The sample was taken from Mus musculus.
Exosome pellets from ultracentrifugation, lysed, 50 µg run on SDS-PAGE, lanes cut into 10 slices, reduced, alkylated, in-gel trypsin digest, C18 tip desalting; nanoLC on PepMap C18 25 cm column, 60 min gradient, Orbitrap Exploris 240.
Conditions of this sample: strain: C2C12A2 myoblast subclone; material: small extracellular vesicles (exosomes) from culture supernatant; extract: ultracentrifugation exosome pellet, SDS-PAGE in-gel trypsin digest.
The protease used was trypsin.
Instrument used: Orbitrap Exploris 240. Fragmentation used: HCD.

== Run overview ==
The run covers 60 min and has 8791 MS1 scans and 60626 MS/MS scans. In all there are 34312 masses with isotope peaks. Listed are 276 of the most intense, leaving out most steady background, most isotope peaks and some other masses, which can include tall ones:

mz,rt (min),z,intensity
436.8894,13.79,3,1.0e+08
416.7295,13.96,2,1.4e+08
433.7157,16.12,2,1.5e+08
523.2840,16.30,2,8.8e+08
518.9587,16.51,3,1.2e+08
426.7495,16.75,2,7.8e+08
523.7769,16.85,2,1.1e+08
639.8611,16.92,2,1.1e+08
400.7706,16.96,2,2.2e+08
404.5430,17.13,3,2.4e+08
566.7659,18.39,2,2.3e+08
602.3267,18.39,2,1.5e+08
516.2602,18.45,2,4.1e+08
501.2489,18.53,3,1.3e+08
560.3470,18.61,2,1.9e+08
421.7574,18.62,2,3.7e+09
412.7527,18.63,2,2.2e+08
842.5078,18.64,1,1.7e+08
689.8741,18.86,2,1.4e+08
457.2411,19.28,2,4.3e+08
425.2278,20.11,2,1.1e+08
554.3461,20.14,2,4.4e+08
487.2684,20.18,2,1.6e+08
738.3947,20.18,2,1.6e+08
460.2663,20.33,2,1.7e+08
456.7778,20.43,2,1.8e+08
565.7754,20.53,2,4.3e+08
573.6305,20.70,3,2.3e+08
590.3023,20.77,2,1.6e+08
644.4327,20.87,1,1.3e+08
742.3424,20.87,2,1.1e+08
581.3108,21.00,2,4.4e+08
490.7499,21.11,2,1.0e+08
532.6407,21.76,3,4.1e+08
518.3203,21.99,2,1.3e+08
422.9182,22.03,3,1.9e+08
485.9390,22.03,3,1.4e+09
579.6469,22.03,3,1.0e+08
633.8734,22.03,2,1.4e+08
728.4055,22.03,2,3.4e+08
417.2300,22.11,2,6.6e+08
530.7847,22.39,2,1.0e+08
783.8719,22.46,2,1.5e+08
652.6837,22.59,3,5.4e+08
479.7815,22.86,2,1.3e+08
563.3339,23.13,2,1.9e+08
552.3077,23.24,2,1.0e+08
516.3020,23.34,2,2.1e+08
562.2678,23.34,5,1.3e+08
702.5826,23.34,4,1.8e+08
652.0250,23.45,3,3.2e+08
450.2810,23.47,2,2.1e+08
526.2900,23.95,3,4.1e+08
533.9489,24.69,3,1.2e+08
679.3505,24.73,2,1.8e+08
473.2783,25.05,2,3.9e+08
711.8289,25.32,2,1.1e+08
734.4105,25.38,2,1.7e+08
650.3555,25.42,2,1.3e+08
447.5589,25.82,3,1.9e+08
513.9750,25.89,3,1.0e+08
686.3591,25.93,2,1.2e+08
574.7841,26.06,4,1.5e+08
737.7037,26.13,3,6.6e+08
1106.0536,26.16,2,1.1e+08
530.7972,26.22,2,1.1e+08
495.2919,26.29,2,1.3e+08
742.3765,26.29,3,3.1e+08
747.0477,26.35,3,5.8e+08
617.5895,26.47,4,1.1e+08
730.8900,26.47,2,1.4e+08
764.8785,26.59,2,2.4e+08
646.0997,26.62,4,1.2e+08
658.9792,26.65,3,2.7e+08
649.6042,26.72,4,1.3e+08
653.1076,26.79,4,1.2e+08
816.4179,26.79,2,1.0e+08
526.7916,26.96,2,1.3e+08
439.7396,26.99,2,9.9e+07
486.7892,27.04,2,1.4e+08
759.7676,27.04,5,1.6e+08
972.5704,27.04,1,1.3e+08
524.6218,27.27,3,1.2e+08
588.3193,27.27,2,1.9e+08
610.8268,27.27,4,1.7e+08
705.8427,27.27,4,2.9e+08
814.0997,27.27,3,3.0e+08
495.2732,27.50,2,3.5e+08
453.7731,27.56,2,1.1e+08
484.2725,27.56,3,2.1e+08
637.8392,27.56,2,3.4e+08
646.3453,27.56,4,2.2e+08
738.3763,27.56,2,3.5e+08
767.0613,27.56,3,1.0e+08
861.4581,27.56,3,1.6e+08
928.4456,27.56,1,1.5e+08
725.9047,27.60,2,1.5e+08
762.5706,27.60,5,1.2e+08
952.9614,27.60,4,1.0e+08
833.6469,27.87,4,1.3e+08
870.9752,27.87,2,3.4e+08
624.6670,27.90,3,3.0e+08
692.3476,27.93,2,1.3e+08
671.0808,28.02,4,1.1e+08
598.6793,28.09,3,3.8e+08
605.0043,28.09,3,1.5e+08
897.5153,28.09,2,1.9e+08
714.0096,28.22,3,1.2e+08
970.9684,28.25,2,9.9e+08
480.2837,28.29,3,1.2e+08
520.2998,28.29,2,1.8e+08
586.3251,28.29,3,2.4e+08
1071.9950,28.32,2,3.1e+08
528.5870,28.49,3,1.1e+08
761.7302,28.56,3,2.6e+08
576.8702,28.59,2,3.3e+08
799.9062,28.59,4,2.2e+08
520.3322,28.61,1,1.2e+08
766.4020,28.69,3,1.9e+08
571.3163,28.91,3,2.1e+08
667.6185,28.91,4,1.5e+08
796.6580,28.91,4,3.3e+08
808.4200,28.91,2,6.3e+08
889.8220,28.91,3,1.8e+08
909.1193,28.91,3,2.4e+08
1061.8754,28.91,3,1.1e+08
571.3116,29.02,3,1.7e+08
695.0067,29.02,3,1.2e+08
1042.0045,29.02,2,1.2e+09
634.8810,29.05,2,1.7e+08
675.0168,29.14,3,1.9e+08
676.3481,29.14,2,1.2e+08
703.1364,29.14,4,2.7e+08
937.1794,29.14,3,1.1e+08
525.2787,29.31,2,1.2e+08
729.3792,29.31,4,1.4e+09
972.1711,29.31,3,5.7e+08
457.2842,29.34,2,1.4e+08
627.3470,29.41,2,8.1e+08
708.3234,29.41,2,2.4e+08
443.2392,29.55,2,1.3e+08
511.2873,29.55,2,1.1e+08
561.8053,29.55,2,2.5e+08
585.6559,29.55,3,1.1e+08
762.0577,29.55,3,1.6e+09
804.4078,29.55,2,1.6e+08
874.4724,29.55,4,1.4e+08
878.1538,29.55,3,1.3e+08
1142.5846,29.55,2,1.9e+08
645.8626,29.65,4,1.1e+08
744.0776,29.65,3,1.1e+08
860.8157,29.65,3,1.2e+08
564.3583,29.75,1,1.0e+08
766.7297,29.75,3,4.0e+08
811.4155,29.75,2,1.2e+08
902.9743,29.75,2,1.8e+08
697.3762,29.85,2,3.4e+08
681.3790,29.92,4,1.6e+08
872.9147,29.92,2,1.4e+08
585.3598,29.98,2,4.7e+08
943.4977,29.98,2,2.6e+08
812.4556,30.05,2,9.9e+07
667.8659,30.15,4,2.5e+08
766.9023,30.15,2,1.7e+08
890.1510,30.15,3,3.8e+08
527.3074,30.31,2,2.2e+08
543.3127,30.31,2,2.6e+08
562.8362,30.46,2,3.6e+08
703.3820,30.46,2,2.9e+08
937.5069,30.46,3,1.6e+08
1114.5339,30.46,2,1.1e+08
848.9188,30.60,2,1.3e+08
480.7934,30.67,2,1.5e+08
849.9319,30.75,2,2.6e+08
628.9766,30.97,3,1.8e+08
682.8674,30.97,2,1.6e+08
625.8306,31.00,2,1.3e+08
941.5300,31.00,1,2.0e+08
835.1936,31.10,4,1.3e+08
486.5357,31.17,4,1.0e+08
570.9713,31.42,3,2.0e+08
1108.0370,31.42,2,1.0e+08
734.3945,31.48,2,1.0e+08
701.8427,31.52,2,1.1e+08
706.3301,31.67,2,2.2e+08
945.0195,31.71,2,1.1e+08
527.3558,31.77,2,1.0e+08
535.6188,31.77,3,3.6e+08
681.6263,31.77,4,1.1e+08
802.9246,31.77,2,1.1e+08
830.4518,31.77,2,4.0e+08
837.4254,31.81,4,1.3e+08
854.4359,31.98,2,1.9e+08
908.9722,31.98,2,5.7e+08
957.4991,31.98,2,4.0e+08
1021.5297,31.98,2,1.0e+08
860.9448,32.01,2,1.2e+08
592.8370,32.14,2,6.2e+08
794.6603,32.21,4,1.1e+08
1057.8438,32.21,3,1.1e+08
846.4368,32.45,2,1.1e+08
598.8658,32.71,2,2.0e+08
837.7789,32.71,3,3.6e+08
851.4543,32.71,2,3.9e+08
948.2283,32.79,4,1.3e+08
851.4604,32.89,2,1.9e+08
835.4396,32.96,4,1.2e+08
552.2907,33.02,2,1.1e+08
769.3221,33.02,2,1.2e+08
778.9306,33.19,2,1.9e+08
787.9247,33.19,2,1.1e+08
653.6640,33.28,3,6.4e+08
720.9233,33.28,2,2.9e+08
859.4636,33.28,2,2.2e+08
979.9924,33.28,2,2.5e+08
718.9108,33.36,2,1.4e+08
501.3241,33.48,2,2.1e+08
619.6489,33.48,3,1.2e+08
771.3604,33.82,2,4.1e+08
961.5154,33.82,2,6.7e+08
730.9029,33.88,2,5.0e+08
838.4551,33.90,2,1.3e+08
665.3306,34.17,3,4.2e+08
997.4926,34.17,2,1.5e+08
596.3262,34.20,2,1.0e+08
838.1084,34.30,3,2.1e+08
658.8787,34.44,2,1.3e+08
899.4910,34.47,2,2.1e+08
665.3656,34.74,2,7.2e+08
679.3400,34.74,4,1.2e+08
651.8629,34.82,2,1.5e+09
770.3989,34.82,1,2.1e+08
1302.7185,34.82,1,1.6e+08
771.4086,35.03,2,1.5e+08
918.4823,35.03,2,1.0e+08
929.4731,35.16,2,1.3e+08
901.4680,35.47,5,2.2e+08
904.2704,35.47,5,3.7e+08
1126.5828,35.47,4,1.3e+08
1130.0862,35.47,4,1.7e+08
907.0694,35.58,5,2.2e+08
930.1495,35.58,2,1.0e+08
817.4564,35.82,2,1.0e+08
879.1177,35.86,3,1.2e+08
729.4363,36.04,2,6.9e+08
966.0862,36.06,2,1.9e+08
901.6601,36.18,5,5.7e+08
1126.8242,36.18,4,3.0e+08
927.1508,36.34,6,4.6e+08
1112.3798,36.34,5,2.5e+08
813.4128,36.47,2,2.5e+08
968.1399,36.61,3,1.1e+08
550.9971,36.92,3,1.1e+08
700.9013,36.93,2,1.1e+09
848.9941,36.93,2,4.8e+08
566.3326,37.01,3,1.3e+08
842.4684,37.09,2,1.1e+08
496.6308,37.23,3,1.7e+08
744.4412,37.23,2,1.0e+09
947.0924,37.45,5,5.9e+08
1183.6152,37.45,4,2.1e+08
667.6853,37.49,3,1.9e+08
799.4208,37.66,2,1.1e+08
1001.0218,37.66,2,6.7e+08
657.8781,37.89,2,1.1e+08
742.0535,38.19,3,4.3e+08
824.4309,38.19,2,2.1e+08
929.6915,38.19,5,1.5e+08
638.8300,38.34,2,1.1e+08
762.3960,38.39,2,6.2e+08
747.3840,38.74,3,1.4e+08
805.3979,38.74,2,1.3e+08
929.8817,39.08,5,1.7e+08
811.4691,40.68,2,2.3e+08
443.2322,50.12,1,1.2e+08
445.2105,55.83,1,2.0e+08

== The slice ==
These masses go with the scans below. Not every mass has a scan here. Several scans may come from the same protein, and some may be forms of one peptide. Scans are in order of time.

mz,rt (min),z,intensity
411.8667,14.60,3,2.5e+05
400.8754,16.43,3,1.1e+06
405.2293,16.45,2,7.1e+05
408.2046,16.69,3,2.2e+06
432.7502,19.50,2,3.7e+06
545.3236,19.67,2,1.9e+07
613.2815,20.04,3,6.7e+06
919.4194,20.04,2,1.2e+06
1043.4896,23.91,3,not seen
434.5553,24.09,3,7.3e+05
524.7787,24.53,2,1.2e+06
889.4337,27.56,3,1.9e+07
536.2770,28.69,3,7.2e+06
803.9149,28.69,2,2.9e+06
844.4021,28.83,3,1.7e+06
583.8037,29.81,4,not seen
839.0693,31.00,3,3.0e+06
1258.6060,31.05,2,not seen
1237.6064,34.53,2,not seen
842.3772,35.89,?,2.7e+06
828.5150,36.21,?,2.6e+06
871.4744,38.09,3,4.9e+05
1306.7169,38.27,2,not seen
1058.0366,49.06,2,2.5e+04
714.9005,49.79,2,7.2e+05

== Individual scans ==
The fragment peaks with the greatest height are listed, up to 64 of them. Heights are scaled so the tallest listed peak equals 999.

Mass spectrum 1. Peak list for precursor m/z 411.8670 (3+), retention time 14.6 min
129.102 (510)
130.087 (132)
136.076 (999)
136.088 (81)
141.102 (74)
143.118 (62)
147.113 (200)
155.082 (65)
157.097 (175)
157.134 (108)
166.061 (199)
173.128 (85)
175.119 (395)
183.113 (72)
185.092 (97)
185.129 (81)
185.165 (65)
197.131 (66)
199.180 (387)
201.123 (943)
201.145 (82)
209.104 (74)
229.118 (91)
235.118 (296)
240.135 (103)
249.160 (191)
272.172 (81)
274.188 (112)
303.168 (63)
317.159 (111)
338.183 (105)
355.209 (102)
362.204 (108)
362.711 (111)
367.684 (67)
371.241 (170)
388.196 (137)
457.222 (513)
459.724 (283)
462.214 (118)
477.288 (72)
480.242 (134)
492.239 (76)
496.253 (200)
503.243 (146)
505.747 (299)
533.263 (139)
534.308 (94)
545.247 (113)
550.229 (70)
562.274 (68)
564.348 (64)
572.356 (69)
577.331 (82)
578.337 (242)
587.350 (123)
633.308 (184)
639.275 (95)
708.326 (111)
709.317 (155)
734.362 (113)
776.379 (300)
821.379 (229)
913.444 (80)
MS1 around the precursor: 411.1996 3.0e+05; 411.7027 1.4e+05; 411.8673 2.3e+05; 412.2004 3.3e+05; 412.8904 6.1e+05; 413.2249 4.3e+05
Top hit: DLSPSTHYSAR
P(correct): 0.99
From: Tenascin (Tnc, Q80YX1)
Peaks accounted for:
136.08 → immonium Y
175.12 → y1
201.12 → a2
229.12 → b2
317.16 → y5(2+)
367.68 → y6(2+)
459.72 → y8(2+)
496.25 → y4
503.24 → y9(2+)
633.31 → y5
734.36 → y6
821.38 → y7

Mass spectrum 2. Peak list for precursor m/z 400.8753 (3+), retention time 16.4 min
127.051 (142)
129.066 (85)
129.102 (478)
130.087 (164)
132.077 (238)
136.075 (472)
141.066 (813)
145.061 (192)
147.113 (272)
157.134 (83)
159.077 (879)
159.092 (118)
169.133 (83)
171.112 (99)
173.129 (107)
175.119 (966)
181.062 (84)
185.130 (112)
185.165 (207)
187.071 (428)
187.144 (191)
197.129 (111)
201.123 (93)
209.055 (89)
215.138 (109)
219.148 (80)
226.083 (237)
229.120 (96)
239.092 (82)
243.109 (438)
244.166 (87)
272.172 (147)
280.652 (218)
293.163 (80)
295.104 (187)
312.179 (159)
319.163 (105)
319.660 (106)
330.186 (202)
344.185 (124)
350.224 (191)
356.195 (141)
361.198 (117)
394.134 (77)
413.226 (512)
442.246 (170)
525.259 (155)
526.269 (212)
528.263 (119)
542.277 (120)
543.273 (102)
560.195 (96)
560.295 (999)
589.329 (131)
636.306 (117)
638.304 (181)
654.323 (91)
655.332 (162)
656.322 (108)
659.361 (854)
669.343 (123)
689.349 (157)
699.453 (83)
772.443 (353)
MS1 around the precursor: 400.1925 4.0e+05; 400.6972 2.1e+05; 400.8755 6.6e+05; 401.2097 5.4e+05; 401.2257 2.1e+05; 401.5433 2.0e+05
Top hit: GENQIVFTHR
P(correct): 0.99
From: Tenascin (Tnc, Q80YX1)
Peaks accounted for:
159.08 → a2
175.12 → y1
187.07 → b2
243.11 → internal-NQ
280.65 → y4(2+)
312.18 → y2
330.19 → y5(2+)
356.20 → internal-NQI
413.23 → y3
442.25 → y7-17(2+)
542.28 → y4-18
543.27 → y4-17
560.30 → y4
659.36 → y5
772.44 → y6

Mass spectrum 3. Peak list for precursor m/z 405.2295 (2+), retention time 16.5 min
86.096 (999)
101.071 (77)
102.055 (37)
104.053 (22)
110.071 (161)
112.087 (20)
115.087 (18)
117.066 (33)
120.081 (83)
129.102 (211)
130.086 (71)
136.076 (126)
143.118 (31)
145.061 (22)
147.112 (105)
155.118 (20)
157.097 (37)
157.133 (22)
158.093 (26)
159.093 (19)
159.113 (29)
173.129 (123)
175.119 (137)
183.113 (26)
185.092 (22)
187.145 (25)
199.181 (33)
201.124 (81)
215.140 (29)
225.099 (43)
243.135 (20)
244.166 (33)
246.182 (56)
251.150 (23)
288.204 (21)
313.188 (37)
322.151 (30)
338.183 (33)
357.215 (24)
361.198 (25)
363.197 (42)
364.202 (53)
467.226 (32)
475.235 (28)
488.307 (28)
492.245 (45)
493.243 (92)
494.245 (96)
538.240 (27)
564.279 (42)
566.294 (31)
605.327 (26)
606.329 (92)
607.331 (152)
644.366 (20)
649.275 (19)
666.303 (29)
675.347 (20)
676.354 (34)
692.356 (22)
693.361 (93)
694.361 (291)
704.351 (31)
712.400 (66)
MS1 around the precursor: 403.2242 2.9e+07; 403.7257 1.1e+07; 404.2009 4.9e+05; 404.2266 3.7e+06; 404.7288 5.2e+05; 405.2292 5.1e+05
Top hit: PSHIEVK
P(correct): 0.60
From: Tenascin (Tnc, Q80YX1), if the peptide is right
Peaks accounted for:
86.10 → immonium L/I
102.06 → immonium E
110.07 → immonium H
129.10 → y1-18
130.09 → y1-17
147.11 → y1
157.10 → a2
185.09 → b2
246.18 → y2
313.19 → y5(2+)
322.15 → b3
338.18 → internal-SHI
357.22 → y3-18
467.23 → internal-SHIE
488.31 → y4
564.28 → b5
712.40 → y6

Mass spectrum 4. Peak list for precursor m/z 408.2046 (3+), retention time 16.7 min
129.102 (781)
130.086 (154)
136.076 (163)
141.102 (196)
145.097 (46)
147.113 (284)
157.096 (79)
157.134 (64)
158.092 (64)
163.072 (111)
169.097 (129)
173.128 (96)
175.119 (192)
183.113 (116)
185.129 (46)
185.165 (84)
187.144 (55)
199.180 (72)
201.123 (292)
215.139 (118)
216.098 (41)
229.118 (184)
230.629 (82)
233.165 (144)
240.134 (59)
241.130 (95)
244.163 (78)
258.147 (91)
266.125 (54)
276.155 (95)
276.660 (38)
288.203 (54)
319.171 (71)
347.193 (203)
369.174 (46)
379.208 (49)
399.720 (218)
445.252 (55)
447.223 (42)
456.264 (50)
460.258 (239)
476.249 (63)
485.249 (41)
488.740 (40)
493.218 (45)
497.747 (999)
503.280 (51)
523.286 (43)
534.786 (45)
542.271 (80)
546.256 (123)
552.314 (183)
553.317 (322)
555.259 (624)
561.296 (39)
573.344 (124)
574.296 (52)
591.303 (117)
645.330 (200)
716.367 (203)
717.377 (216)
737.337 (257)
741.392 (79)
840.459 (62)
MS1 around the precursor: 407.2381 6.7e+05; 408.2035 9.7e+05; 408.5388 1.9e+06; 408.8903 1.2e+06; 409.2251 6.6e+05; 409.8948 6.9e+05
Top hit: LDTRPFC[+71.0371]SGR
P(correct): 0.99
From: Tenascin (Tnc, Q80YX1)
Peaks accounted for:
158.09 → y1-17
175.12 → y1
201.12 → a2
229.12 → b2
319.17 → y3
369.17 → y6(2+)
447.22 → y7(2+)
488.74 → y8-18(2+)
493.22 → y4
497.75 → y8(2+)
546.26 → y9-18(2+)
555.26 → y9(2+)
737.34 → y6

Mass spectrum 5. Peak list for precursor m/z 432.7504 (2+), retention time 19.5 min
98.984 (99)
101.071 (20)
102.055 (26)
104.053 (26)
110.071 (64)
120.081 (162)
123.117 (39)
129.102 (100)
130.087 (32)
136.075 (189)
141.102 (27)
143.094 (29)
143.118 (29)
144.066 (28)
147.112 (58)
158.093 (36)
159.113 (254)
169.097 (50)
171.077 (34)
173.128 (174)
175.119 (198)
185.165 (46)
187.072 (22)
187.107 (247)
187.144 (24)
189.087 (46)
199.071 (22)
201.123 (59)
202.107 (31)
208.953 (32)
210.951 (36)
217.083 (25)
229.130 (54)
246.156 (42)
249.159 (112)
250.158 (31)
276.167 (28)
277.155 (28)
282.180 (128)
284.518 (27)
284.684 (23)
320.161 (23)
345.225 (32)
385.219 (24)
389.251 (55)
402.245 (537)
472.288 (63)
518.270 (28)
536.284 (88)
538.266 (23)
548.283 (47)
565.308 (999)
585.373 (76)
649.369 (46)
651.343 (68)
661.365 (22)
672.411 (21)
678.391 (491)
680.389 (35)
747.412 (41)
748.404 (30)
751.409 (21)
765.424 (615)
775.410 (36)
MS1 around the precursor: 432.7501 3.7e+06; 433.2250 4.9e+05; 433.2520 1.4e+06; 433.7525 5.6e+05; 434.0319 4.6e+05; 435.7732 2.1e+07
Top hit: VSIYGVAR
P(correct): 0.99
From: Tenascin (Tnc, Q80YX1)
Peaks accounted for:
136.08 → immonium Y
158.09 → y1-17
159.11 → a2
169.10 → b2-18
173.13 → internal-SI-28
175.12 → y1
187.11 → b2
201.12 → internal-SI
229.13 → y2-17
246.16 → y2
249.16 → internal-IY-28
277.16 → internal-IY
282.18 → b3-18
320.16 → internal-YGV
345.23 → y3
385.22 → y4-17
402.25 → y4
548.28 → y5-17
565.31 → y5
661.37 → y6-17
678.39 → y6
747.41 → y7-18
748.40 → y7-17
765.42 → y7

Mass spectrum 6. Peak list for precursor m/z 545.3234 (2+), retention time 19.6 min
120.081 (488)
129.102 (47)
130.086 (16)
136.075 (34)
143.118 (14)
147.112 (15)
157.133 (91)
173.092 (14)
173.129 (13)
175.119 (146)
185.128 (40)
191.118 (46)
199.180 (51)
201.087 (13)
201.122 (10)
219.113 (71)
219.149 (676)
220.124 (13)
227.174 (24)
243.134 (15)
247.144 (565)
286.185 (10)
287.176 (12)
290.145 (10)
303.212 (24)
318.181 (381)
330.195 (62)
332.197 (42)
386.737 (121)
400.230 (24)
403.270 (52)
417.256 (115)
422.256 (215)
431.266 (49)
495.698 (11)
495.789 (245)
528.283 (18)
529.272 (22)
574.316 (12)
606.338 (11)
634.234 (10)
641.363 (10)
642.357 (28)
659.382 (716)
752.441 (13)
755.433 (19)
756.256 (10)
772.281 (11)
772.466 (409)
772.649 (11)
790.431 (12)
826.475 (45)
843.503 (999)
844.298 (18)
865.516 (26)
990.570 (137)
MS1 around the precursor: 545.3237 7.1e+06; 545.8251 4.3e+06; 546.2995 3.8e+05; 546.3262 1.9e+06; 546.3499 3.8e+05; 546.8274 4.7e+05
Top hit: VFAILENKR
P(correct): 0.99
From: Tenascin (Tnc, Q80YX1)
Peaks accounted for:
120.08 → immonium F
157.13 → internal-AI-28
175.12 → y1
185.13 → internal-AI
191.12 → internal-FA-28
199.18 → internal-IL-28
219.11 → internal-FA
219.15 → a2
227.17 → internal-IL
243.13 → internal-LE
247.14 → b2
286.19 → y2-17
303.21 → y2
318.18 → b3
330.20 → y5(2+)
332.20 → internal-FAI
386.74 → y6(2+)
400.23 → y3-17
403.27 → a4
417.26 → y3
422.26 → y7(2+)
431.27 → b4
495.79 → y8(2+)
528.28 → y4-18
529.27 → y4-17
642.36 → y5-17
659.38 → y5
755.43 → y6-17
772.47 → y6
826.48 → y7-17
843.50 → y7
990.57 → y8

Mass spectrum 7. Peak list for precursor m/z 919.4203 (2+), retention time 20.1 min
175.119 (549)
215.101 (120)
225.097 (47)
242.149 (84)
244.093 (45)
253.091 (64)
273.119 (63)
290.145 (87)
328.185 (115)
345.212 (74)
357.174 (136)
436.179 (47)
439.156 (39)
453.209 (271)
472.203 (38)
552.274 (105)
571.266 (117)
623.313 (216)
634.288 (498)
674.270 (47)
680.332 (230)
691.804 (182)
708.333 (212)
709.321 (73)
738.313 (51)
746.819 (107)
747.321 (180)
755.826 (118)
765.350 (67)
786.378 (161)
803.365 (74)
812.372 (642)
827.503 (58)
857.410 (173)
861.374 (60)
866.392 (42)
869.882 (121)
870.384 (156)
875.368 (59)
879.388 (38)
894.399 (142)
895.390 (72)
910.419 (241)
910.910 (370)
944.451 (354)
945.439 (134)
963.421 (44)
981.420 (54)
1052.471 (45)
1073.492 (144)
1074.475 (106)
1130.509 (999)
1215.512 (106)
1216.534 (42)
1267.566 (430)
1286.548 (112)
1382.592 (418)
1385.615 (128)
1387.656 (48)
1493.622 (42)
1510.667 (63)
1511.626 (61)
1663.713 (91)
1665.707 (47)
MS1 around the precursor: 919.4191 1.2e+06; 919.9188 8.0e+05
Top hit: VDLQDHGESAYAVYDR
P(correct): 0.99
From: Tenascin (Tnc, Q80YX1)
Peaks accounted for:
175.12 → y1
215.10 → b2
225.10 → internal-DH-28
242.15 → internal-LQ
244.09 → internal-QD
253.09 → internal-DH
273.12 → y2-17
290.15 → y2
328.19 → b3
357.17 → internal-DLQ
436.18 → y3-17
439.16 → internal-DHGE
453.21 → y3
472.20 → internal-DLQD
552.27 → y4
571.27 → b5
623.31 → y5
634.29 → y11(2+)
680.33 → a6
691.80 → y12(2+)
708.33 → b6
746.82 → y13-18(2+)
747.32 → y13-17(2+)
755.83 → y13(2+)
765.35 → b7
786.38 → y6
803.37 → y14-18(2+)
812.37 → y14(2+)
857.41 → y7
861.37 → y15-17(2+)
866.39 → a8
869.88 → y15(2+)
870.38 → y15(2+)+i
894.40 → b8
910.42 → prec-18(2+)
910.91 → prec-17(2+)
944.45 → y8
963.42 → b9-18
981.42 → b9
1052.47 → b10
1073.49 → y9
1130.51 → y10
1215.51 → b11
1267.57 → y11
1286.55 → b12
1382.59 → y12
1385.62 → b13
1493.62 → y13-17
1510.67 → y13
1663.71 → b15

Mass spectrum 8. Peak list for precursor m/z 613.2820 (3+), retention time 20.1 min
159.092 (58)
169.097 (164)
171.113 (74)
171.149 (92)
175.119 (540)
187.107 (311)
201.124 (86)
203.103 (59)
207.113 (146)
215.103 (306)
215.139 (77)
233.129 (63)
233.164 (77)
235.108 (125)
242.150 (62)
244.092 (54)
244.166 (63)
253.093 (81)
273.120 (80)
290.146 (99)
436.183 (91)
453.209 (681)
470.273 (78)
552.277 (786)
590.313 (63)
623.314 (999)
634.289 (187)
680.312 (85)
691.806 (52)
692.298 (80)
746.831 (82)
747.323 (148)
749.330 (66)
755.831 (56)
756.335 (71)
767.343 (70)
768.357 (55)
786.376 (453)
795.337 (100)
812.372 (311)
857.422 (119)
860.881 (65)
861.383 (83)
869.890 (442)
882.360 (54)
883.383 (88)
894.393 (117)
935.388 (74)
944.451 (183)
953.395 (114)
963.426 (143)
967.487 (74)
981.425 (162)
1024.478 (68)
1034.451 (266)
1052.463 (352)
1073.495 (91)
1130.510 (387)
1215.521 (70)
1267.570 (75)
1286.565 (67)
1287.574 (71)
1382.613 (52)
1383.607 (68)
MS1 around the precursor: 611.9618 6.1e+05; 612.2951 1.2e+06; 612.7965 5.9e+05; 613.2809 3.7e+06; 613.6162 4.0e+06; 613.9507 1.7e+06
The same neutral mass as scan 7, at another charge and at about the same time. Recurring here: scan 7's y10, y11, y11(2+), y12, y12(2+), y13(2+), y14(2+) and y15(2+).
Top hit: VDLQDHGESAYAVYDR
P(correct): 0.99
From: Tenascin (Tnc, Q80YX1)
Peaks accounted for:
171.11 → internal-AV
175.12 → y1
187.11 → a2
207.11 → internal-AY-28
215.10 → b2
235.11 → internal-AY
242.15 → internal-LQ
244.09 → internal-QD
253.09 → internal-DH
273.12 → y2-17
290.15 → y2
436.18 → y3-17
453.21 → y3
552.28 → y4
623.31 → y5
634.29 → y11(2+)
691.81 → y12(2+)
746.83 → y13-18(2+)
747.32 → y13-17(2+)
755.83 → y13(2+)
756.34 → y13(2+)+i
786.38 → y6
812.37 → y14(2+)
857.42 → y7
860.88 → y15-18(2+)
861.38 → y15-17(2+)
869.89 → y15(2+)
894.39 → b8
944.45 → y8
963.43 → b9-18
981.43 → b9
1034.45 → b10-18
1052.46 → b10
1073.50 → y9
1130.51 → y10
1215.52 → b11
1267.57 → y11
1286.57 → b12
1287.57 → b12+i
1382.61 → y12
1383.61 → y12+i

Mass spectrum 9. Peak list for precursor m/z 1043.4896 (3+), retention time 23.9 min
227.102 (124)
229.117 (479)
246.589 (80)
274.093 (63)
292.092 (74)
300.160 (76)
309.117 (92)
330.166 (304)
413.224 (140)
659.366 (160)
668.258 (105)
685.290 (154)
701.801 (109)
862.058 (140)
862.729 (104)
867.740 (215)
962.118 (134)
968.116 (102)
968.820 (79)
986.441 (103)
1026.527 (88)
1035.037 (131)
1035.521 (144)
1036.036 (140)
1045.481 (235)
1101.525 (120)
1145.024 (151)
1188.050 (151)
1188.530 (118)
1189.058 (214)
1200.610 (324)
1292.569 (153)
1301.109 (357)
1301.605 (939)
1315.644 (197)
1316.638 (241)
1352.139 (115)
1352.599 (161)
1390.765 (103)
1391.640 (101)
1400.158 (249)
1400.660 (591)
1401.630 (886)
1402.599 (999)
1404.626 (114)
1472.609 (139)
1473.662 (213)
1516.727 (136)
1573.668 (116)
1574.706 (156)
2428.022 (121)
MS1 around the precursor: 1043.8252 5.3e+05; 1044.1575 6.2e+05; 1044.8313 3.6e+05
Top hit: DLTPTPESSGSFQEHTVDGENQIVFTHR
P(correct): 0.90
From: Tenascin (Tnc, Q80YX1)
Peaks accounted for:
229.12 → b2
330.17 → b3
413.22 → y3
659.37 → y5
1188.05 → y21(2+)
1200.61 → y10
1292.57 → y23-17(2+)
1301.11 → y23(2+)
1301.61 → y23(2+)+i
1315.64 → y11
1316.64 → y11+i
1391.64 → y25-17(2+)
1400.16 → y25(2+)
1400.66 → b26-17(2+)

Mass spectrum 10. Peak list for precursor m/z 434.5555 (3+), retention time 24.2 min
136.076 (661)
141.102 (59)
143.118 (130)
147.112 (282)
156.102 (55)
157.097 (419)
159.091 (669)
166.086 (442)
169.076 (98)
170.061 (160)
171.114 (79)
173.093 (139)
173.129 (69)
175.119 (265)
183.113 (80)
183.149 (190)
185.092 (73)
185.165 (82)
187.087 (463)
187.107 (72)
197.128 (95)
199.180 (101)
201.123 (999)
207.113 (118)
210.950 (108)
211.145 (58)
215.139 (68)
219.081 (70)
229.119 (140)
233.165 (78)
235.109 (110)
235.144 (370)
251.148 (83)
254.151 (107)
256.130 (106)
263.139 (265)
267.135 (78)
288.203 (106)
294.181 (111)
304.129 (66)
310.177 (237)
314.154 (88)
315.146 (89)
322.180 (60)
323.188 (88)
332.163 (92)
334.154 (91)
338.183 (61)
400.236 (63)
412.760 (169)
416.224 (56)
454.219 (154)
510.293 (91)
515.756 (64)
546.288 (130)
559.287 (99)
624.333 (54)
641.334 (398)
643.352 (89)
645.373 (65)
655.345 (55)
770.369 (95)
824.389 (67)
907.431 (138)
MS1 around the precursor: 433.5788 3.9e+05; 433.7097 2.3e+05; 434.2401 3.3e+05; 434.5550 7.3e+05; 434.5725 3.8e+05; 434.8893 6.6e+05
Top hit: SPPIHDFDVFK
P(correct): 0.90
From: Damage-control phosphatase ARMT1 (Armt1, A6H630)
Peaks accounted for:
147.11 → y1
157.10 → a2
185.09 → b2
197.13 → y3(2+)
254.15 → a3
294.18 → y2
454.22 → y7(2+)
559.29 → y9(2+)
655.35 → y5
770.37 → y6
907.43 → y7

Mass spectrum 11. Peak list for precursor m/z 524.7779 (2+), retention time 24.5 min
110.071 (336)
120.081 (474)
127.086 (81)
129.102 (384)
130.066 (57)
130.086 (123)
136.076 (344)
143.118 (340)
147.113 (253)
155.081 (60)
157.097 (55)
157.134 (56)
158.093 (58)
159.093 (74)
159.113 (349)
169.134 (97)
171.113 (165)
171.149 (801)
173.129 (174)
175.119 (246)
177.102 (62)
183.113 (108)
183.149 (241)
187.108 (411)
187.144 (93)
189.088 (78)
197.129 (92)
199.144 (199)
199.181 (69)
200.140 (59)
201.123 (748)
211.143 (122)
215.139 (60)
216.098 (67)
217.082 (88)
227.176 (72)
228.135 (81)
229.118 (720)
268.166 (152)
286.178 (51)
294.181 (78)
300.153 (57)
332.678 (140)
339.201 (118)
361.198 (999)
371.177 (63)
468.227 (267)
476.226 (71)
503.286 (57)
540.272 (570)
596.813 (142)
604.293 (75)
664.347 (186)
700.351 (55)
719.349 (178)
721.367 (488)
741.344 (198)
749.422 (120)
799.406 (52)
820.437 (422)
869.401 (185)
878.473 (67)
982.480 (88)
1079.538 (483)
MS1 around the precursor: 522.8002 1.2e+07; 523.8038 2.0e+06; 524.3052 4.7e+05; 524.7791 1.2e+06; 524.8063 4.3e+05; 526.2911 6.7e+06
Top hit: VEVGPVC[+71.0371]FK
P(correct): 0.99
From: Collagen alpha-2(I) chain (Col1a2, Q01149)
Peaks accounted for:
120.08 → immonium F
129.10 → y1-18
130.09 → y1-17
147.11 → y1
201.12 → a2
229.12 → b2
294.18 → y2
332.68 → y5(2+)
371.18 → internal-PVC[+71.0371]
468.23 → y3
664.35 → y5
721.37 → y6
820.44 → y7

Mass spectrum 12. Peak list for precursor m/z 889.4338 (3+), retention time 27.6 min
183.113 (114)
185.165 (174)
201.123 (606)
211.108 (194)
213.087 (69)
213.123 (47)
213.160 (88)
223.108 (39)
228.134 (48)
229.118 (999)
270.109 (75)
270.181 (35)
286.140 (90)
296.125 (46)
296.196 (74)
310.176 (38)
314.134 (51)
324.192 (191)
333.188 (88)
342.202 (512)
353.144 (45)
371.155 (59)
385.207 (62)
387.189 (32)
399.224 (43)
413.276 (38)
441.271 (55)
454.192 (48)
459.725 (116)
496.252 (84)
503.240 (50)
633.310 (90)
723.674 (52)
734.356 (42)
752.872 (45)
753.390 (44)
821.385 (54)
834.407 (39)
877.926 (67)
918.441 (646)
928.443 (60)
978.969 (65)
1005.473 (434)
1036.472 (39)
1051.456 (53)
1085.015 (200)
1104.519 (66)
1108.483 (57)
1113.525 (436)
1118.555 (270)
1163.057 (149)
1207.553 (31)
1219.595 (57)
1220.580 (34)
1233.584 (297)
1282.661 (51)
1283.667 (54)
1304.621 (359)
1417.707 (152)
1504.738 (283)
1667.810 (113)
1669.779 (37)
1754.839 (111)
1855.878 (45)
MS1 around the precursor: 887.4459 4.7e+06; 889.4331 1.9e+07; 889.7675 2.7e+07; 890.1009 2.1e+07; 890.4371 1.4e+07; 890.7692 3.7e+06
Relative to scan 1, the neutral mass is about 1432.70 Da heavier. Recurring here: scan 1's y4, y5, y6, y7, y8(2+) and y9(2+).
Top hit: EVIVGPDTTSYSLADLSPSTHYSAR
P(correct): 0.99
From: Tenascin (Tnc, Q80YX1)
Peaks accounted for:
185.17 → internal-VI-28
201.12 → a2
211.11 → b2-18
213.09 → internal-PD
213.16 → internal-VI
229.12 → b2
270.11 → internal-GPD
270.18 → internal-IVG
286.14 → internal-PST
296.13 → internal-PDT-18
314.13 → internal-PDT
324.19 → b3-18
333.19 → y3
342.20 → b3
371.16 → internal-GPDT
385.21 → internal-LSPS
387.19 → internal-SLAD
413.28 → a4
441.27 → b4
459.73 → y8(2+)
496.25 → y4
503.24 → y9(2+)
633.31 → y5
734.36 → y6
752.87 → y14(2+)
821.39 → y7
834.41 → y15(2+)
877.93 → y16(2+)
918.44 → y8
928.44 → y17(2+)
978.97 → y18(2+)
1005.47 → y9
1036.47 → y19(2+)
1085.02 → y20(2+)
1104.52 → y21-18(2+)
1113.53 → y21(2+)
1118.56 → y10
1163.06 → y22(2+)
1219.60 → y23(2+)
1233.58 → y11
1304.62 → y12
1417.71 → y13
1504.74 → y14
1667.81 → y15
1754.84 → y16
1855.88 → y17

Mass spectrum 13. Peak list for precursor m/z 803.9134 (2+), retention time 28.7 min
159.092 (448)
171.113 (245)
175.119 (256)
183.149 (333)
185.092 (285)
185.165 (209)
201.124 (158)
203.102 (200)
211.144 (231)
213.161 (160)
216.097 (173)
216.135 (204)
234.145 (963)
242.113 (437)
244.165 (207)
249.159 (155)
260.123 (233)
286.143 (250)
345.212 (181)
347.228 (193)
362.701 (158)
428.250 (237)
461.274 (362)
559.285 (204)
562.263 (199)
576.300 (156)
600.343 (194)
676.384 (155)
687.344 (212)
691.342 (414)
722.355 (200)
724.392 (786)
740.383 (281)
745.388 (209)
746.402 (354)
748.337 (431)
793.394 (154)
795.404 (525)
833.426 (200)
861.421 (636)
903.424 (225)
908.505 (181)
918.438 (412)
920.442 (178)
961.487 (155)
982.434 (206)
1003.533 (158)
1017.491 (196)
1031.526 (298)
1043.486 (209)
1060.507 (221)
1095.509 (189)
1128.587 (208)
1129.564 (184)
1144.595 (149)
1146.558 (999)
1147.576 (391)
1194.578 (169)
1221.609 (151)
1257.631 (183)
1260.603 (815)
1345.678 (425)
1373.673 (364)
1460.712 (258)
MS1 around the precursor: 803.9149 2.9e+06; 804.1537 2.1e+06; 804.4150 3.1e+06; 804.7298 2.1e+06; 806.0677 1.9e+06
Top hit: REEFWLGLDNLSK
P(correct): 0.99
From: Tenascin (Tnc, Q80YX1)
Peaks accounted for:
159.09 → immonium W
171.11 → internal-LG
201.12 → internal-LS
216.14 → y2-18
234.15 → y2
347.23 → y3
461.27 → y4
562.26 → b4
576.30 → y5
687.34 → b11(2+)
722.36 → b12-17(2+)
746.40 → y7
748.34 → b5
795.40 → prec-17(2+)
833.43 → a6
861.42 → b6
918.44 → b7
1003.53 → a8
1031.53 → b8
1146.56 → b9
1260.60 → b10
1345.68 → a11
1373.67 → b11
1460.71 → b12

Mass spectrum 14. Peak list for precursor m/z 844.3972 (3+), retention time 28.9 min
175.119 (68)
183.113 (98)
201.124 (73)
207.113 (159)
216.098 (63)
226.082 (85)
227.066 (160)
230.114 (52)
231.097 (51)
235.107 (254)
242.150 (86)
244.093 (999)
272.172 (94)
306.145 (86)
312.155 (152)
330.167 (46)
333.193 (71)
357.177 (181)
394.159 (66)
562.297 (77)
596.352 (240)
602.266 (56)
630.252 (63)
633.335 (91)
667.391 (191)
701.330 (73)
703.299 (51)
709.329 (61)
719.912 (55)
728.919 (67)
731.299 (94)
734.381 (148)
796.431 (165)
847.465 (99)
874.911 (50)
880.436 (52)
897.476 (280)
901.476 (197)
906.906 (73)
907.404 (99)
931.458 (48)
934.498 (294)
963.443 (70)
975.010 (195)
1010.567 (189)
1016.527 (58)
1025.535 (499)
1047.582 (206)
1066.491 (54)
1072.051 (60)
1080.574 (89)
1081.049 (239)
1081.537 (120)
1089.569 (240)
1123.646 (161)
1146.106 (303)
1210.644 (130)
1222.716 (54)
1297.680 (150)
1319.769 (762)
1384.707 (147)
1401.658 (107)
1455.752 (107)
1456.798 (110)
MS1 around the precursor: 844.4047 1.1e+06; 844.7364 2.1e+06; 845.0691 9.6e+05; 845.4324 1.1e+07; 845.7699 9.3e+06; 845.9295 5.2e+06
Top hit: VTEYLIM[+15.9949]YTPTHADGLEMQFR
P(correct): 0.90
From: Tenascin (Tnc, Q80YX1)
Peaks accounted for:
175.12 → y1
183.11 → b2-18
201.12 → b2
312.16 → b3-18
330.17 → b3
701.33 → y12(2+)
874.91 → y15-64(2+)
880.44 → y7
906.91 → y15(2+)
907.40 → y15(2+)+i
963.44 → y16(2+)
1066.49 → y9
1401.66 → y12

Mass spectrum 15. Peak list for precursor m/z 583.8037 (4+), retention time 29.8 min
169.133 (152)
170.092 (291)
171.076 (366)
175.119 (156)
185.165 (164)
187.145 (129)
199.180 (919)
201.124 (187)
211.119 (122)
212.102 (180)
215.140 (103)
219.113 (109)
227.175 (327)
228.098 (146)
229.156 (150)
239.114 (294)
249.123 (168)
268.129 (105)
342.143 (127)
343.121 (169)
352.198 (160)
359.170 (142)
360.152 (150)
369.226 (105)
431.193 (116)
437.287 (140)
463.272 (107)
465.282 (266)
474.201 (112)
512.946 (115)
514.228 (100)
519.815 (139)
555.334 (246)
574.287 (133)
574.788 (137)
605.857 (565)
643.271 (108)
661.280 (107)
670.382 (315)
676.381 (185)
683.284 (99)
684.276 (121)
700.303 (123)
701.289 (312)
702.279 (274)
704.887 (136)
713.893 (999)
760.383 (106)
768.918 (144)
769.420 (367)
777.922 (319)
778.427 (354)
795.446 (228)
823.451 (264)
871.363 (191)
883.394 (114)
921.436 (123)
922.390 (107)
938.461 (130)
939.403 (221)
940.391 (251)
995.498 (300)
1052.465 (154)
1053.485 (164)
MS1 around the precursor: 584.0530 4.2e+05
Top hit: EFTATEVQSETALLTWRPPR
P(correct): 0.90
From: Tenascin (Tnc, Q80YX1)
Peaks accounted for:
175.12 → y1
249.12 → a2
352.20 → y3-17
360.15 → b3-18
369.23 → y3
431.19 → b4-18
463.27 → y7(2+)
519.82 → y8(2+)
555.33 → y9(2+)
605.86 → y10(2+)
661.28 → b6-18
670.38 → y11(2+)
704.89 → y12-18(2+)
713.89 → y12(2+)
768.92 → y13-18(2+)
769.42 → y13-17(2+)
777.92 → y13(2+)
778.43 → y13(2+)+i

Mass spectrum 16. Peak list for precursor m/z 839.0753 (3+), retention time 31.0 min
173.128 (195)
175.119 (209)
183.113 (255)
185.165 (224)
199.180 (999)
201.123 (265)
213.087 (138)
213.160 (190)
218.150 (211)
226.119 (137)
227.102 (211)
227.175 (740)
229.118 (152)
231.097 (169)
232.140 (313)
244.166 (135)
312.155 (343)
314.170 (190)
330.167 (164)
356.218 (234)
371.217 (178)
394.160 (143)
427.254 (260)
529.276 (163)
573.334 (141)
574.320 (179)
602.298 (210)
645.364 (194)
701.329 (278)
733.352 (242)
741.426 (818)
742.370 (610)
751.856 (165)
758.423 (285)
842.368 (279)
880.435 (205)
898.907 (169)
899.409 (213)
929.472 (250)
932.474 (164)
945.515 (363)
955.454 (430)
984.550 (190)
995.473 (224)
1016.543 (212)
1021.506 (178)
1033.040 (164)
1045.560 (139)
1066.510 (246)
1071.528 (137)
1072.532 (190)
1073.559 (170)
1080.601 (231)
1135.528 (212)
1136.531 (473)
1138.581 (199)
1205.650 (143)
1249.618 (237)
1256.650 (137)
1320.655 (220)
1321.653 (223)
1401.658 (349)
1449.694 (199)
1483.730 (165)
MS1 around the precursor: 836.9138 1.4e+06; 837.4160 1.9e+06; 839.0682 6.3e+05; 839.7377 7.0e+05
Relative to scan 14, the neutral mass is about 15.97 Da lighter. Shared peaks include scan 14's b2, b3, y1, y7, y9, y12 and y12(2+). Shifted by that mass, divided by the ion's charge: that scan's y15(2+) to 898.91, y16(2+) to 955.45.
Top hit: VTEYLIMYTPTHADGLEMQFR
P(correct): 0.90
From: Tenascin (Tnc, Q80YX1)
Peaks accounted for:
173.13 → a2
175.12 → y1
183.11 → b2-18
201.12 → b2
312.16 → b3-18
330.17 → b3
394.16 → internal-TEY
701.33 → y12(2+)
751.86 → y13(2+)
880.44 → y7
898.91 → y15(2+)
899.41 → y15(2+)+i
955.45 → y16(2+)
995.47 → y8
1066.51 → y9
1401.66 → y12
1449.69 → b12
Likely interfering peptide: LLEALDDM[+15.9949]LAQDIAK, charge 2, m/z 837.94; its peaks: y2 218.15, b2 227.18, b3 356.22, b4 427.25, y5 574.32, y10 1135.53

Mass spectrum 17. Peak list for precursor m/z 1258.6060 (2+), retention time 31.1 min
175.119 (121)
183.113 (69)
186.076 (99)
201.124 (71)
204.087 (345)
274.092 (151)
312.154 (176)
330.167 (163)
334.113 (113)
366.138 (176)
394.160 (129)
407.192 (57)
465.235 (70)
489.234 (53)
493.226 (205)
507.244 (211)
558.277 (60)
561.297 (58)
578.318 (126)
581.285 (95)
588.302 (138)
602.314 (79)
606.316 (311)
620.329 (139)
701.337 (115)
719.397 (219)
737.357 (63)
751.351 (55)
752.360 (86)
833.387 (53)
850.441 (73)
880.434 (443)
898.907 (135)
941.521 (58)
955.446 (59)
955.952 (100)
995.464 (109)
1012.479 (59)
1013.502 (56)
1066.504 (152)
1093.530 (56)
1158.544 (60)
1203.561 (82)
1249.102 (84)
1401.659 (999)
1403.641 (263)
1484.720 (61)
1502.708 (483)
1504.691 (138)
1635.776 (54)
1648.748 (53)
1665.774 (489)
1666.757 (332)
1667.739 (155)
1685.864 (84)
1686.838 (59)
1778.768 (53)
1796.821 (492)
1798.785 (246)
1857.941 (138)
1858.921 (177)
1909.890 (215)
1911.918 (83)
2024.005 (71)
Top hit: VTEYLIMYTPTHADGLEMQFR via the M+1 peak
P(correct): 0.99
From: Tenascin (Tnc, Q80YX1)
Peaks accounted for:
175.12 → y1
183.11 → b2-18
201.12 → b2
312.15 → b3-18
330.17 → b3
394.16 → internal-TEY
465.24 → a4
493.23 → b4
507.24 → internal-TEYL
578.32 → a5
581.29 → y4
588.30 → b5-18
606.32 → b5
701.34 → y12(2+)
719.40 → b6
833.39 → y14(2+)
850.44 → b7
880.43 → y7
898.91 → y15(2+)
955.45 → y16(2+)
955.95 → y16(2+)+i
995.46 → y8
1013.50 → b8
1066.50 → y9
1093.53 → y18(2+)
1203.56 → y10
1249.10 → prec-18(2+)
1401.66 → y12
1502.71 → y13
1635.78 → b14
1648.75 → y14-17
1665.77 → y14
1796.82 → y15
1909.89 → y16

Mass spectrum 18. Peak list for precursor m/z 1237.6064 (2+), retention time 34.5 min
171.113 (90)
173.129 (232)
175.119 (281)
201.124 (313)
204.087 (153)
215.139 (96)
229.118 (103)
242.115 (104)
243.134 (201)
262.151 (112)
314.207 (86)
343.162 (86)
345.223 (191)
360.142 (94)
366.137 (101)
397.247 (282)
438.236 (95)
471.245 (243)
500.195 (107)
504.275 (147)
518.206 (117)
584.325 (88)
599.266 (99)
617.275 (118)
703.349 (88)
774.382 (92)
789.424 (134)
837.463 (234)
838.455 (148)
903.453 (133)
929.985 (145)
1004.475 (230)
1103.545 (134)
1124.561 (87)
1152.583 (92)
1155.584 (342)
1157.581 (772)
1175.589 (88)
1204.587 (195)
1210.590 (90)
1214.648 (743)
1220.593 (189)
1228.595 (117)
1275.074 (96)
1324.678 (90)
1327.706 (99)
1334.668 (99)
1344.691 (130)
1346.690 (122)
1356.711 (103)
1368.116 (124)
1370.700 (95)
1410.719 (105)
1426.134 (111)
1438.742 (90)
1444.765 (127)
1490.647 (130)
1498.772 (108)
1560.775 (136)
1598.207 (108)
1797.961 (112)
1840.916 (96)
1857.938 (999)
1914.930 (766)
Top hit: ASTEEVPSLENLTVTEAGWDGLR
P(correct): 0.90
From: Tenascin (Tnc, Q80YX1)
Peaks accounted for:
175.12 → y1
242.12 → b3-18
314.21 → internal-LTV
345.22 → y3
500.20 → b5-18
518.21 → b5
599.27 → b6-18
617.28 → b6
703.35 → y6
774.38 → y7
1004.48 → y9
1103.55 → y10
1204.59 → y11
1228.60 → prec-18(2+)
1560.78 → y14
1840.92 → y17-17
1857.94 → y17

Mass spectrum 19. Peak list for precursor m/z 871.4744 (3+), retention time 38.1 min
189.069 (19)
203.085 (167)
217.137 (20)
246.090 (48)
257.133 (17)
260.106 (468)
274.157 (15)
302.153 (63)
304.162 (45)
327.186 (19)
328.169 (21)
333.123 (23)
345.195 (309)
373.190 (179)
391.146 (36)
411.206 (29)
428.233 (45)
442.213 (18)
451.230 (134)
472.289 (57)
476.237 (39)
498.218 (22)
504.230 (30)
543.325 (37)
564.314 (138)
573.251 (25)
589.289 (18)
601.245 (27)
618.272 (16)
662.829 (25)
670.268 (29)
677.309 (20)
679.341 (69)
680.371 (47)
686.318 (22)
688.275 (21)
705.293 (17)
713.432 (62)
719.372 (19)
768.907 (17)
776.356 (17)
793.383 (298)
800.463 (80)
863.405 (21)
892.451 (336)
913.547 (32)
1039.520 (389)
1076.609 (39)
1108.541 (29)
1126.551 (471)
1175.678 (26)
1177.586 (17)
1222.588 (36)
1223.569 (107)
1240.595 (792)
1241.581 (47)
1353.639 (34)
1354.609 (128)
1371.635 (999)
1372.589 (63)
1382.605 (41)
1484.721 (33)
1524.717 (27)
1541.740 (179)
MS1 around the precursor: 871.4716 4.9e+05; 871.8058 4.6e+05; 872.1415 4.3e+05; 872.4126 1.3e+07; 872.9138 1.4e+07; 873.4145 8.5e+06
Top hit: TAHISGLPPSTDFIVYLSGIAPSIR
P(correct): 0.90
From: Tenascin (Tnc, Q80YX1)
Peaks accounted for:
472.29 → y4
543.33 → y5
662.83 → b13(2+)
680.37 → b7
713.43 → y7
719.37 → b14(2+)
768.91 → b15(2+)
800.46 → y8
913.55 → y9
1076.61 → y10
1175.68 → y11
1177.59 → b12

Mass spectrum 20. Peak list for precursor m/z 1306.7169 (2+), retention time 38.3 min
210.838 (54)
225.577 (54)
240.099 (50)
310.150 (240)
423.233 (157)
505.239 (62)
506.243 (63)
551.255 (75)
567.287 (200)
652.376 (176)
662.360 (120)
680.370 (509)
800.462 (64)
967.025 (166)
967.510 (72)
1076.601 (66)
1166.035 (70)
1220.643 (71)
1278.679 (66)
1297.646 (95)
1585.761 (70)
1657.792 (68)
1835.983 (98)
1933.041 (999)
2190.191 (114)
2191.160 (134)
The same neutral mass as scan 19, in a different charge state and at about the same time. Shared peaks include scan 19's b7, y8 and y10.
Top hit: TAHISGLPPSTDFIVYLSGIAPSIR
P(correct): 0.90
From: Tenascin (Tnc, Q80YX1)
Peaks accounted for:
310.15 → b3
423.23 → b4
567.29 → b6
652.38 → a7
662.36 → b7-18
680.37 → b7
800.46 → y8
967.03 → y18(2+)
1076.60 → y10
1835.98 → y17
1933.04 → y18
2190.19 → y21

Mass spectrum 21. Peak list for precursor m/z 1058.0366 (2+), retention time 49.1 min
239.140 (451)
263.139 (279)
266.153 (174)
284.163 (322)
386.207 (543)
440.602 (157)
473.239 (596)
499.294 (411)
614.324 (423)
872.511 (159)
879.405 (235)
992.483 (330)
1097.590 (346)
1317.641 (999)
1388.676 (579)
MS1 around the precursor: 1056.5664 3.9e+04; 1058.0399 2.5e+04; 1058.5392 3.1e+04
Top hit: [+27.9949]-LPFLDIAPLDIGGADQEFR
P(correct): 0.40
From: Collagen alpha-2(I) chain (Col1a2, Q01149), if the peptide is right
Peaks accounted for:
239.14 → b2
386.21 → b3
473.24 → internal-PFLD
499.29 → b4
614.32 → b5
879.41 → y8
992.48 → y9
1317.64 → y12
1388.68 → y13

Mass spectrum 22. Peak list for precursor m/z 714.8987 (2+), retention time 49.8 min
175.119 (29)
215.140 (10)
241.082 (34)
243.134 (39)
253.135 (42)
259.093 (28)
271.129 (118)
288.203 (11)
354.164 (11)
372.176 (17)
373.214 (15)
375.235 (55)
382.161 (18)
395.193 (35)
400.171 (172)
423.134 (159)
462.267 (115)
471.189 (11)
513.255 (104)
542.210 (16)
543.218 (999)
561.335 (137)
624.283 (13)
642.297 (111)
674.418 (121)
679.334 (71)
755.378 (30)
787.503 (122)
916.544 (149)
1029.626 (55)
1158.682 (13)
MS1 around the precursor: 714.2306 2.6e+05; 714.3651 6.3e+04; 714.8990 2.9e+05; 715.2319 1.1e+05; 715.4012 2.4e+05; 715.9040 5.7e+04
Top hit: [+27.9949]-LEELELLVSSLR
P(correct): 0.85
From: Tenascin (Tnc, Q80YX1)
Peaks accounted for:
175.12 → y1
241.08 → internal-EE-18
243.13 → a2
259.09 → internal-EE
271.13 → b2
288.20 → y2
372.18 → a3
375.24 → y3
382.16 → b3-18
400.17 → b3
462.27 → y4
513.26 → b4
561.34 → y5
624.28 → b5-18
642.30 → b5
674.42 → y6
755.38 → b6
787.50 → y7
916.54 → y8
1029.63 → y9
1158.68 → y10

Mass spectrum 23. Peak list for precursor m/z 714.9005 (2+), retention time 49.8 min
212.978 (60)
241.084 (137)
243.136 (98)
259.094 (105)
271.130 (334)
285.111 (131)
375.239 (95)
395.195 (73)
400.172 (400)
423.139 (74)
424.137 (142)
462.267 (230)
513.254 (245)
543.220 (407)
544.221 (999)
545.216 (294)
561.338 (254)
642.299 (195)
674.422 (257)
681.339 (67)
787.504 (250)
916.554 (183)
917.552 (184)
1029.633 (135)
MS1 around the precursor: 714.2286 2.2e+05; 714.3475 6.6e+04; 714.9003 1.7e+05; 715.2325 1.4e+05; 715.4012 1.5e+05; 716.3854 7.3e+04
The same precursor as scan 22 and at about the same time. Shared peaks include that scan's b5, y3, y4, y5, y6, y7, y8 and y9.
Top hit: [+27.9949]-LEELELLVSSLR
P(correct): 0.90
From: Tenascin (Tnc, Q80YX1)
Peaks accounted for:
241.08 → internal-EE-18
243.14 → a2
259.09 → internal-EE
271.13 → b2
375.24 → y3
400.17 → b3
462.27 → y4
513.25 → b4
561.34 → y5
642.30 → b5
674.42 → y6
787.50 → y7
916.55 → y8
917.55 → y8+i
1029.63 → y9

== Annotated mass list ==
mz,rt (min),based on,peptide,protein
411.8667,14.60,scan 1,DLSPSTHYSAR,Tnc
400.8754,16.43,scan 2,GENQIVFTHR,Tnc
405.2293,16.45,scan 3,PSHIEVK (uncertain),"Tnc, if the peptide is right"
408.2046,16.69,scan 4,LDTRPFC[+71.0371]SGR,Tnc
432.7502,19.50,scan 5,VSIYGVAR,Tnc
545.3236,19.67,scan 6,VFAILENKR,Tnc
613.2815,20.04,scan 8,VDLQDHGESAYAVYDR,Tnc
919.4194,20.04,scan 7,VDLQDHGESAYAVYDR,Tnc
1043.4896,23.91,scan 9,DLTPTPESSGSFQEHTVDGENQIVFTHR,Tnc
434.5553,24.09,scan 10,SPPIHDFDVFK,Armt1
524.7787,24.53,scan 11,VEVGPVC[+71.0371]FK,Col1a2
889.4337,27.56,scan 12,EVIVGPDTTSYSLADLSPSTHYSAR,Tnc
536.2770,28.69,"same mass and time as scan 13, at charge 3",REEFWLGLDNLSK,Tnc
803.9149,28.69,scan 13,REEFWLGLDNLSK,Tnc
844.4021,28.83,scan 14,VTEYLIM[+15.9949]YTPTHADGLEMQFR,Tnc
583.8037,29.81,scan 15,EFTATEVQSETALLTWRPPR,Tnc
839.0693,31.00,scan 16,VTEYLIMYTPTHADGLEMQFR,Tnc
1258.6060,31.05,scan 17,VTEYLIMYTPTHADGLEMQFR via the M+1 peak,Tnc
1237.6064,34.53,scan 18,ASTEEVPSLENLTVTEAGWDGLR,Tnc
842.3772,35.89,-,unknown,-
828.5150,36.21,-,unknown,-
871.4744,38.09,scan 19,TAHISGLPPSTDFIVYLSGIAPSIR,Tnc
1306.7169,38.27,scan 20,TAHISGLPPSTDFIVYLSGIAPSIR,Tnc
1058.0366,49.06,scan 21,[+27.9949]-LPFLDIAPLDIGGADQEFR (only a guess),"Col1a2, if the peptide is right"
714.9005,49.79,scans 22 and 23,[+27.9949]-LEELELLVSSLR,Tnc

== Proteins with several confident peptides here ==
- Scans 1, 2, 4, 5, 6, 7, 8, 9, 12, 13, 14, 15, 16, 17, 18, 19, 20, 22 and 23: 14 peptides of Tenascin (Tnc, Q80YX1). These scans cover residues 76-103, 126-137, 155-164, 649-669, 692-700, 1069-1091, 1142-1149, 1401-1425, 1801-1820, 1839-1863, 1960-1972 and 1983-1998 of its 2110 residues. Scan 3 may belong here too.